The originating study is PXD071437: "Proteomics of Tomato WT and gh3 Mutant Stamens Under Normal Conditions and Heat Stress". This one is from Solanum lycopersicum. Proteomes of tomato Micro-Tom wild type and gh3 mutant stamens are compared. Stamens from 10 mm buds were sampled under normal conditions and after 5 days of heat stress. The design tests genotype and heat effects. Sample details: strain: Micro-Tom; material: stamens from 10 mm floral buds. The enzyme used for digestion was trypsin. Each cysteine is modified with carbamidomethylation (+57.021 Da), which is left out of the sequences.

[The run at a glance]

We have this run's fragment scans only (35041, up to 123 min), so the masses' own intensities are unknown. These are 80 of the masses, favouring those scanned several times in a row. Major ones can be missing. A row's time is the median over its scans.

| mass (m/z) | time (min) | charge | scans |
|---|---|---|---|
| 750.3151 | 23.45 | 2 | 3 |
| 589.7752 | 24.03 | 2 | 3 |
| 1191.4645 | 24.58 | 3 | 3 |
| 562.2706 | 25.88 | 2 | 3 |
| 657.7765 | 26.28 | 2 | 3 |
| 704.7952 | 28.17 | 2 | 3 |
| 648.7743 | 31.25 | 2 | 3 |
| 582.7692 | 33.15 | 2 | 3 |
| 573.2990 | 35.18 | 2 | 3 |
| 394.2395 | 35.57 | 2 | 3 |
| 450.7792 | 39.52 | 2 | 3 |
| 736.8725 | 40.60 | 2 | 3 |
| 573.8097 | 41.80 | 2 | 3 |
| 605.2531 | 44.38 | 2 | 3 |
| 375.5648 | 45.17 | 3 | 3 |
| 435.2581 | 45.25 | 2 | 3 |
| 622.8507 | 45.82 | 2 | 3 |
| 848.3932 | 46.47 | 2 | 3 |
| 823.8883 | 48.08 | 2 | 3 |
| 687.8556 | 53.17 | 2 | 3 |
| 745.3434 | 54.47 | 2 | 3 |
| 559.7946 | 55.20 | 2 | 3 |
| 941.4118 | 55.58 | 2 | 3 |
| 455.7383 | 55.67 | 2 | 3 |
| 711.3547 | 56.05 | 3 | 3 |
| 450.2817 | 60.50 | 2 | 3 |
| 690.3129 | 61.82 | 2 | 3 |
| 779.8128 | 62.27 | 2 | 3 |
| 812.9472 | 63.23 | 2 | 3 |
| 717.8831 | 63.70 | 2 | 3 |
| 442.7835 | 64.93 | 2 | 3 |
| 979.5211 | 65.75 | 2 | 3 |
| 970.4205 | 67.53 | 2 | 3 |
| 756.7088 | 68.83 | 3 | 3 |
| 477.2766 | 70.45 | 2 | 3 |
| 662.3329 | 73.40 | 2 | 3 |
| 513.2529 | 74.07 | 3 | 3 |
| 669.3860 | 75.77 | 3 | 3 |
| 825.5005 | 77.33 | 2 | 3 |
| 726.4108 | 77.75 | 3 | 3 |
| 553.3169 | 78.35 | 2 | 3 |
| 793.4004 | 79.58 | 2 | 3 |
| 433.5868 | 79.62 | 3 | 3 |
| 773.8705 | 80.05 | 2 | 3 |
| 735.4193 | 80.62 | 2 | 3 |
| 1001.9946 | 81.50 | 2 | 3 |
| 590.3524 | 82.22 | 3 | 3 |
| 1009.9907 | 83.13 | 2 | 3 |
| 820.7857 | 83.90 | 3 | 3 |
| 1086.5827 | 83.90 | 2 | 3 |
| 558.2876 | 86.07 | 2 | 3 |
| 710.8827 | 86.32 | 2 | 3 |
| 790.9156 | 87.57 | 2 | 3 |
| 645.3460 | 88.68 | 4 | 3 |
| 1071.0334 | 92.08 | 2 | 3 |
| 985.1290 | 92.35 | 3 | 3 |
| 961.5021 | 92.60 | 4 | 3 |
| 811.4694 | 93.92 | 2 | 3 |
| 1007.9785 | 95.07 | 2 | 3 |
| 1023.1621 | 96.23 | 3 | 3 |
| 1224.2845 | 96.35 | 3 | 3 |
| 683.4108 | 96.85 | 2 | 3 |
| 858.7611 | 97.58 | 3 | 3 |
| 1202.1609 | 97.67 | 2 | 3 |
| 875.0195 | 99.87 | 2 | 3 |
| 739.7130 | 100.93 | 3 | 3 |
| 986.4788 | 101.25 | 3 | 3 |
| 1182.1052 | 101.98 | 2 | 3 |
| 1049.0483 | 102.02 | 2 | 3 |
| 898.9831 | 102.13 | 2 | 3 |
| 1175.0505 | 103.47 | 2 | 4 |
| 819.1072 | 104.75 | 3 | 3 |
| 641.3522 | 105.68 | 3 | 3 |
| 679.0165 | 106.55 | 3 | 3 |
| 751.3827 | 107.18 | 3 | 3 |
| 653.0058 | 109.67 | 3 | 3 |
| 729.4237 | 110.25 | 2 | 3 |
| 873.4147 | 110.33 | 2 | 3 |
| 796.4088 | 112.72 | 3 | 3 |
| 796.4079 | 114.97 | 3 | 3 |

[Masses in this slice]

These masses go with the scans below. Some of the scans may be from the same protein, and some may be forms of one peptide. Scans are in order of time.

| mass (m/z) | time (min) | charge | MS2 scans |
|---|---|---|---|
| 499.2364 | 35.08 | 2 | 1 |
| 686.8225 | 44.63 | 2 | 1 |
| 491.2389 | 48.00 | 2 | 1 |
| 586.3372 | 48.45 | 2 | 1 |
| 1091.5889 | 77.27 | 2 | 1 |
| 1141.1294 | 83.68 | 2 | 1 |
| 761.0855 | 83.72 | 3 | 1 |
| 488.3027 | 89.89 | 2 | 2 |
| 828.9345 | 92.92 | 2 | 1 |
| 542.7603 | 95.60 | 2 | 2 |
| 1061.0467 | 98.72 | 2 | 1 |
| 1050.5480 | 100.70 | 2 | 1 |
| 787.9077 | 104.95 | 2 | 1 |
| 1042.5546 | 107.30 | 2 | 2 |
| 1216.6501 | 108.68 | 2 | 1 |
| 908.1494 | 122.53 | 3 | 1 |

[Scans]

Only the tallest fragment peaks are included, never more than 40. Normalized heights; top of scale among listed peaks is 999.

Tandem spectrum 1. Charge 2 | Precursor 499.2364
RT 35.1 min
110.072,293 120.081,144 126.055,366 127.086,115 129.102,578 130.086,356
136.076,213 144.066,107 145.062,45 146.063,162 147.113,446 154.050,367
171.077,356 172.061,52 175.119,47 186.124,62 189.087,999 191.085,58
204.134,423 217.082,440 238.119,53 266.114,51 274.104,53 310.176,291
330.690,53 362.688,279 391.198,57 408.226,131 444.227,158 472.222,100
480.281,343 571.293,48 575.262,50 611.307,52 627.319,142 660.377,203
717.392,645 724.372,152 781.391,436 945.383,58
Sequence: SEGPM(ox)GLYK
Confidence in the match: 99%
Protein: Phosphorus transporter (LOC101258422, K4BDP2)
Assignments:
y1+: 147.113
y2+: 310.176
y4+: 480.281
y5+: 627.319
y6+: 724.372
y6++: 362.688
y7+: 781.391
y7++: 391.198
b2+: 217.082
b3+: 274.104
y1-H2O+: 129.102
y1-NH3+: 130.086
y6-CH4SO++: 330.690
y7-CH4SO+: 717.392
a2+: 189.087
Imm-Y: 136.076

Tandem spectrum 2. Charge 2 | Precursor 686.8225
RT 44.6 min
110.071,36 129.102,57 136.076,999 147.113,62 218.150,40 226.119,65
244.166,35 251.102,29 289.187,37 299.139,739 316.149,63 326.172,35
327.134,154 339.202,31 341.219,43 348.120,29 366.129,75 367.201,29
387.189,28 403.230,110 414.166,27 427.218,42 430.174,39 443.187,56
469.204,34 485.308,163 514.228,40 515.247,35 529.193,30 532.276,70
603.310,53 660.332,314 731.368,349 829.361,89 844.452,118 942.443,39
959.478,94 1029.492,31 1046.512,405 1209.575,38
Sequence: YYSDLAGAENAAK
Confidence in the match: 99%
Protein: Phosphorus transporter (LOC101258422, K4BDP2)
Assignments:
y1+: 147.113
y2+: 218.150
y3+: 289.187
y4+: 403.230
y5+: 532.276
y6+: 603.310
y7+: 660.332
y8+: 731.368
y9+: 844.452
y10+: 959.478
y11+: 1046.512
y12+: 1209.575
b2+: 327.134
b3+: 414.166
b4+: 529.193
y1-H2O+: 129.102
y5-NH3+: 515.247
y11-NH3+: 1029.492
a2+: 299.139
int YS: 251.102
int SDL: 316.149
int YSD-H2O: 348.120
int YSD: 366.129
int SDLA: 387.189
Imm-Y: 136.076

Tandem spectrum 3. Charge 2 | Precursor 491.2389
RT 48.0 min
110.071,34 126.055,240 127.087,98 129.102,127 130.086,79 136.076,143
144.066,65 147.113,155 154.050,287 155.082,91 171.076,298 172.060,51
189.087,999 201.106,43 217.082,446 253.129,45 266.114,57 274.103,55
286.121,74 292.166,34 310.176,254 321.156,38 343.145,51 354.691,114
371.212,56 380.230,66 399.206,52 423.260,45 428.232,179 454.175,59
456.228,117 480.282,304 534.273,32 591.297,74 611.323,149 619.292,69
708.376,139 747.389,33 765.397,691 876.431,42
Relative to scan 1, this peptide measures about 16.00 Da lighter. The peaks in common include scan 1's b2+, b3+, y1+, y2+ and y4+. Shifted by that mass, divided by the ion's charge: that scan's y5+ to 611.323, y6+ to 708.376, y6++ to 354.691, y7+ to 765.397.
Sequence: SEGPMGLYK
Confidence in the match: 99%
Protein: Phosphorus transporter (LOC101258422, K4BDP2)
Assignments:
y1+: 147.113
y2+: 310.176
y3+: 423.260
y4+: 480.282
y5+: 611.323
y6+: 708.376
y6++: 354.691
y7+: 765.397
b2+: 217.082
b3+: 274.103
y1-H2O+: 129.102
y1-NH3+: 130.086
y2-H2O+: 292.166
y8-H2O+: 876.431
a2+: 189.087
int GP-CO: 127.087
int GP: 155.082
int GPM: 286.121
int GPMG: 343.145
int PMGL: 399.206
Imm-Y: 136.076

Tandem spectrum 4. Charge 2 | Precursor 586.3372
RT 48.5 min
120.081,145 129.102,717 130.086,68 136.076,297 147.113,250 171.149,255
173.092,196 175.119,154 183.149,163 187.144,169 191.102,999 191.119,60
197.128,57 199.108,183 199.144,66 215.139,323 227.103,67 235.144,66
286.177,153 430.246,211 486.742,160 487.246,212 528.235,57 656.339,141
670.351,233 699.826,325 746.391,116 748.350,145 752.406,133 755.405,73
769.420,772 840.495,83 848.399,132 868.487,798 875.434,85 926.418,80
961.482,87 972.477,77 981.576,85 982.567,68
Sequence: IKENGGAVVLTA
Confidence in the match: 90%
Protein: Large ribosomal subunit protein uL15/eL18 domain-containing protein (LOC101268580, A0A3Q7GZ10)
Assignments:
y2+: 191.102
b7+: 670.351
b8+: 769.420
b9+: 868.487
b10+: 981.576
y2-H2O+: 173.092
y3-H2O+: 286.177
a9+: 840.495

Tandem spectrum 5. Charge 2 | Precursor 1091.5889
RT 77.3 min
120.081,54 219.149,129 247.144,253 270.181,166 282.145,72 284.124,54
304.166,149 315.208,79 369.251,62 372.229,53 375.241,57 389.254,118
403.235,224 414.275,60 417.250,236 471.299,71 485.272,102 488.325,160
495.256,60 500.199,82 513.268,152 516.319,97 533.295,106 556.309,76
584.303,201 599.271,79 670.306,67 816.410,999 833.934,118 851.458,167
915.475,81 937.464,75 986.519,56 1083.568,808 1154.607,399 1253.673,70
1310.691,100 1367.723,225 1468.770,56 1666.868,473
Sequence: VFVGLPTTGGVAPAVPADSEVAK
Confidence in the match: 98%
Protein: Phosphorus transporter (LOC101258422, K4BDP2)
Assignments:
y5+: 533.295
y8+: 816.410
y9+: 915.475
y10+: 986.519
y11+: 1083.568
y12+: 1154.607
y13+: 1253.673
y14+: 1310.691
y15+: 1367.723
y16+: 1468.770
y18+: 1666.868
y18++: 833.934
b2+: 247.144
b4+: 403.235
b5+: 516.319
a2+: 219.149
a4+: 375.241
a5+: 488.325
int VGL: 270.181
int PAD: 284.124
int FVG: 304.166
int FVGL: 417.250
int PADSE: 500.199
int PTTGGV: 513.268
int PADSEV: 599.271
Imm-F: 120.081

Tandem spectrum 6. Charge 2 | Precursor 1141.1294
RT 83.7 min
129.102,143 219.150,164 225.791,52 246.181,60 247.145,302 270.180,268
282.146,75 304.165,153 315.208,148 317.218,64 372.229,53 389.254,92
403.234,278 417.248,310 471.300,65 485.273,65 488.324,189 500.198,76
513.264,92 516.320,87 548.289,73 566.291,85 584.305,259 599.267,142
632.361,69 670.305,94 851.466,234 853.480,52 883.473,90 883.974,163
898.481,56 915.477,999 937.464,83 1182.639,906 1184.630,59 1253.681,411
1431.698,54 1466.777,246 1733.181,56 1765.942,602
Against scan 5, the neutral mass is about 99.08 Da heavier. Recurring here: that scan's b2+, b4+ and b5+. Shifted by that mass: scan 5's y5+ to 632.361 (y6+ here), y8+ to 915.477 (y9+ here), y11+ to 1182.639 (y12+ here), y12+ to 1253.681 (y13+ here), y15+ to 1466.777 (y16+ here).
Sequence: VFVGLPTTGGVAPAVPADSEVAKV
Confidence in the match: 90%
Protein: Phosphorus transporter (LOC101258422, K4BDP2)
Assignments:
y2+: 246.181
y3+: 317.218
y6+: 632.361
y9+: 915.477
y12+: 1182.639
y13+: 1253.681
y16+: 1466.777
y19+: 1765.942
y19++: 883.473
b2+: 247.145
b4+: 403.234
b5+: 516.320
a2+: 219.150
a5+: 488.324
int VGL: 270.180
int FVG: 304.165
int FVGL: 417.248
int PADSE: 500.198
int PTTGGV: 513.264
int PADSEV: 599.267
y19++ isotope: 883.974

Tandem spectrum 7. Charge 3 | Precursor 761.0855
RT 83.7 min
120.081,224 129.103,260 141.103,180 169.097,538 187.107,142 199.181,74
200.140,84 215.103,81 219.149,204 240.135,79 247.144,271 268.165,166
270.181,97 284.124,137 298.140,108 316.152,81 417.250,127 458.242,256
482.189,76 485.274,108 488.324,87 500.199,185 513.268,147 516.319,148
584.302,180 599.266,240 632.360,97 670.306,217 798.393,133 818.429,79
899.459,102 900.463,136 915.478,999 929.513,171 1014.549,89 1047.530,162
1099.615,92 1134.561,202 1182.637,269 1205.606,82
Same neutral mass as scan 6, at another charge and at about the same time. Shared peaks include scan 6's b2+, b5+, y6+, y9+ and y12+.
Sequence: VFVGLPTTGGVAPAVPADSEVAKV
Confidence in the match: 90%
Protein: Phosphorus transporter (LOC101258422, K4BDP2)
Assignments:
y6+: 632.360
y8+: 818.429
y9+: 915.478
y9++: 458.242
y10+: 1014.549
y12+: 1182.637
b2+: 247.144
b5+: 516.319
b10+: 929.513
b12+: 1099.615
a2+: 219.149
a5+: 488.324
int AP-CO: 141.103
int AP: 169.097
int AK: 200.140
int APA: 240.135
int GLP: 268.165
int VGL: 270.181
int PAD: 284.124
int SEV-H2O: 298.140
int SEV: 316.152
int FVGL: 417.250
int PADSE: 500.199
int PTTGGV: 513.268
int PADSEV: 599.266
Imm-F: 120.081

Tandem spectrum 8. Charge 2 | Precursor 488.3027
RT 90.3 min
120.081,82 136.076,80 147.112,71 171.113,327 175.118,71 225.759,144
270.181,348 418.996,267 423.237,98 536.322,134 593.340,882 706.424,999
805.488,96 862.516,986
Sequence: IGVLGLFTR
Confidence in the match: 99%
Protein: Phosphorus transporter (LOC101258422, K4BDP2)
Assignments:
y1+: 175.118
y3+: 423.237
y4+: 536.322
y5+: 593.340
y6+: 706.424
y7+: 805.488
y8+: 862.516
b2+: 171.113
b3+: 270.181
Imm-F: 120.081

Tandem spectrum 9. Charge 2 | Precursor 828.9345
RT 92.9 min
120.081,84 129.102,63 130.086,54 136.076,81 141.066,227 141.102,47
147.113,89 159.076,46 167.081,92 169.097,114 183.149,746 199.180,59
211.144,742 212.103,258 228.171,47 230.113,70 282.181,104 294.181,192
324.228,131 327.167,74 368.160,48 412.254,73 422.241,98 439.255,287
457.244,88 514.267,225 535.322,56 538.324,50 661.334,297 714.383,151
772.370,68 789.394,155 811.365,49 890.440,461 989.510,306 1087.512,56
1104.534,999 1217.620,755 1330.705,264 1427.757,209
Sequence: GTAPLIDVTQFGYFK
Confidence in the match: 99%
Protein: Large ribosomal subunit protein uL15/eL18 domain-containing protein (LOC101268580, A0A3Q7GZ10)
Assignments:
y1+: 147.113
y2+: 294.181
y3+: 457.244
y4+: 514.267
y5+: 661.334
y6+: 789.394
y7+: 890.440
y8+: 989.510
y9+: 1104.534
y10+: 1217.620
y11+: 1330.705
y12+: 1427.757
y12++: 714.383
b2+: 159.076
b3+: 230.113
b4+: 327.167
y1-H2O+: 129.102
y1-NH3+: 130.086
y6-NH3+: 772.370
y9-NH3+: 1087.512
b2-H2O+: 141.066
b3-H2O+: 212.103
b5-H2O+: 422.241
b6-H2O+: 535.322
int AP-CO: 141.102
int AP: 169.097
int PL-CO: 183.149
int PL: 211.144
int APL: 282.181
int PLI: 324.228
int FGY: 368.160
int PLID: 439.255
int PLIDV: 538.324
Imm-F: 120.081
Imm-Y: 136.076

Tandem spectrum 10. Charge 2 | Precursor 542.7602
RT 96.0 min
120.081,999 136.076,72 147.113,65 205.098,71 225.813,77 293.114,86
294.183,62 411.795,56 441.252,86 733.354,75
Sequence: FGFYEFFK
Confidence in the match: 99%
Protein: Phosphorus transporter (LOC101258422, K4BDP2)
Assignments:
y1+: 147.113
y2+: 294.183
y3+: 441.252
y5+: 733.354
b2+: 205.098
int YE: 293.114
Imm-F: 120.081
Imm-Y: 136.076

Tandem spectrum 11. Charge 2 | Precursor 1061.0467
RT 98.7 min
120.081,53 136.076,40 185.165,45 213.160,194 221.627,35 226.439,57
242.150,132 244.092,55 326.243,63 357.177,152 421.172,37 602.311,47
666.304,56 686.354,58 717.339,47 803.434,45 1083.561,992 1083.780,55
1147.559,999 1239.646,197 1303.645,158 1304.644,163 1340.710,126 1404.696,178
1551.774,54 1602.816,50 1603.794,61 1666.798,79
Sequence: unknown

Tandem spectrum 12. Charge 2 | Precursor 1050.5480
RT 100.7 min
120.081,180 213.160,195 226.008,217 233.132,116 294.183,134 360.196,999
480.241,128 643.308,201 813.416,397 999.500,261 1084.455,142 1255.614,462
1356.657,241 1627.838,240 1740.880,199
Sequence: IVM(ox)IGTLTGAQWGIYDAFK
Confidence in the match: 99%
Protein: Phosphorus transporter (LOC101258422, K4BDP2)
Assignments:
y2+: 294.183
y4+: 480.241
y5+: 643.308
y7+: 813.416
y8+: 999.500
y11+: 1255.614
y12+: 1356.657
y16+: 1740.880
b2+: 213.160
b3+: 360.196
Imm-F: 120.081

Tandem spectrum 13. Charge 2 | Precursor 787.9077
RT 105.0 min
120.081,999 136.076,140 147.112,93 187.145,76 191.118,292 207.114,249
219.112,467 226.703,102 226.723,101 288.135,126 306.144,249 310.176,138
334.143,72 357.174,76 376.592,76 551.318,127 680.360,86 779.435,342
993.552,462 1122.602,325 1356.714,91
Sequence: FASFETIVEQLYK
Confidence in the match: 99%
Protein: a variant or close relative of Phosphorus transporter (LOC101258422, K4BDP2)
Assignments:
y1+: 147.112
y2+: 310.176
y4+: 551.318
y5+: 680.360
y6+: 779.435
y8+: 993.552
y9+: 1122.602
y11+: 1356.714
b2+: 219.112
b3+: 306.144
b3-H2O+: 288.135
a2+: 191.118
int VEQ: 357.174
Imm-F: 120.081
Imm-Y: 136.076

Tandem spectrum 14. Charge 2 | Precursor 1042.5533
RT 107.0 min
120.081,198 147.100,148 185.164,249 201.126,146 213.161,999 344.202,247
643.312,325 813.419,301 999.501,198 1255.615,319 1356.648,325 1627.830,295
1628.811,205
Against scan 12, the neutral mass is about 15.99 Da lighter. Recurring here: scan 12's b2+, y5+, y7+, y8+ and y11+. Shifted by that mass: scan 12's b3+ to 344.202.
Sequence: IVMIGTLTGAQWGIYDAFK
Confidence in the match: 90%
Protein: Phosphorus transporter (LOC101258422, K4BDP2)
Assignments:
y5+: 643.312
y7+: 813.419
y8+: 999.501
y11+: 1255.615
y15+: 1627.830
b2+: 213.161
b3+: 344.202
a2+: 185.164
Imm-F: 120.081

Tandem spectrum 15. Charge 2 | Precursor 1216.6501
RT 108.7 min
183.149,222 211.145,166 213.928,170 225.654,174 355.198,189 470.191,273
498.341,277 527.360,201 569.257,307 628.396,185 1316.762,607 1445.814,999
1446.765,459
Sequence: EQPDIAFSVQTLSQFLQQPKK
Confidence in the match: 55%
Also possible: PISGIGSFDLPSYDIEITPLLGK [15%]; another sequence or form [30%]
More than one sequence is compatible with the scan.
Protein: Reverse transcriptase Ty1/copia-type domain-containing protein (A0A3Q7J616), if the peptide is right
Assignments for the first candidate:
y12+: 1445.814
b4+: 470.191

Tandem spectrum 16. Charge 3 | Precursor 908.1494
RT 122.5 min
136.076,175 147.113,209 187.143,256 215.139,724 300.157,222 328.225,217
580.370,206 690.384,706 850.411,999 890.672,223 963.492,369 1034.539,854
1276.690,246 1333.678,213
Sequence: TLIYLAGSASAEVIADIALCPFEAVK
Confidence in the match: 90%
Protein: Phosphorus transporter (LOC101258422, K4BDP2)
Assignments:
y1+: 147.113
y6+: 690.384
y7+: 850.411
y8+: 963.492
y9+: 1034.539
y12+: 1333.678
b2+: 215.139
b3+: 328.225
b13+: 1276.690
a2+: 187.143
int AEV: 300.157
Imm-Y: 136.076

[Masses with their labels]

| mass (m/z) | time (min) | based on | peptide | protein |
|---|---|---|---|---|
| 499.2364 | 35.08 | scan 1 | SEGPM(ox)GLYK | Phosphorus transporter (K4BDP2) |
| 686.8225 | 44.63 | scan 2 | YYSDLAGAENAAK | Phosphorus transporter (K4BDP2) |
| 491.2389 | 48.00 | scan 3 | SEGPMGLYK | Phosphorus transporter (K4BDP2) |
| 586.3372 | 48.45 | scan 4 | IKENGGAVVLTA | Large ribosomal subunit protein uL15/eL18 domain-containing protein (A0A3Q7GZ10) |
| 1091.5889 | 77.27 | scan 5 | VFVGLPTTGGVAPAVPADSEVAK | Phosphorus transporter (K4BDP2) |
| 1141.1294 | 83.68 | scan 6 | VFVGLPTTGGVAPAVPADSEVAKV | Phosphorus transporter (K4BDP2) |
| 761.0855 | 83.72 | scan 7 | VFVGLPTTGGVAPAVPADSEVAKV | Phosphorus transporter (K4BDP2) |
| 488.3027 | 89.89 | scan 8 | IGVLGLFTR | Phosphorus transporter (K4BDP2) |
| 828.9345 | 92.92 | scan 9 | GTAPLIDVTQFGYFK | Large ribosomal subunit protein uL15/eL18 domain-containing protein (A0A3Q7GZ10) |
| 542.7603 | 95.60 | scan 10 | FGFYEFFK | Phosphorus transporter (K4BDP2) |
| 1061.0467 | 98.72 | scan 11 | no label | - |
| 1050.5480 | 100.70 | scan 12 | IVM(ox)IGTLTGAQWGIYDAFK | Phosphorus transporter (K4BDP2) |
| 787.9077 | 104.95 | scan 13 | FASFETIVEQLYK | a variant or close relative of Phosphorus transporter (K4BDP2) |
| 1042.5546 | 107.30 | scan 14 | IVMIGTLTGAQWGIYDAFK | Phosphorus transporter (K4BDP2) |
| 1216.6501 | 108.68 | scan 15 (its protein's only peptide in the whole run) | EQPDIAFSVQTLSQFLQQPKK (uncertain) | Reverse transcriptase Ty1/copia-type domain-containing protein (A0A3Q7J616), if the peptide is right (rests on one peptide) |
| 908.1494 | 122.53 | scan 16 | TLIYLAGSASAEVIADIALCPFEAVK | Phosphorus transporter (K4BDP2) |

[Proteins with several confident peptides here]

- Scans 1, 2, 3, 5, 6, 7, 8, 10, 12, 13, 14 and 16: 9 peptides of Phosphorus transporter (LOC101258422, K4BDP2) or of its close relatives.
- Scans 4 and 9: 2 peptides of Large ribosomal subunit protein uL15/eL18 domain-containing protein (LOC101268580, A0A3Q7GZ10). These scans cover residues 95-109 and 137-148 of its 148 residues.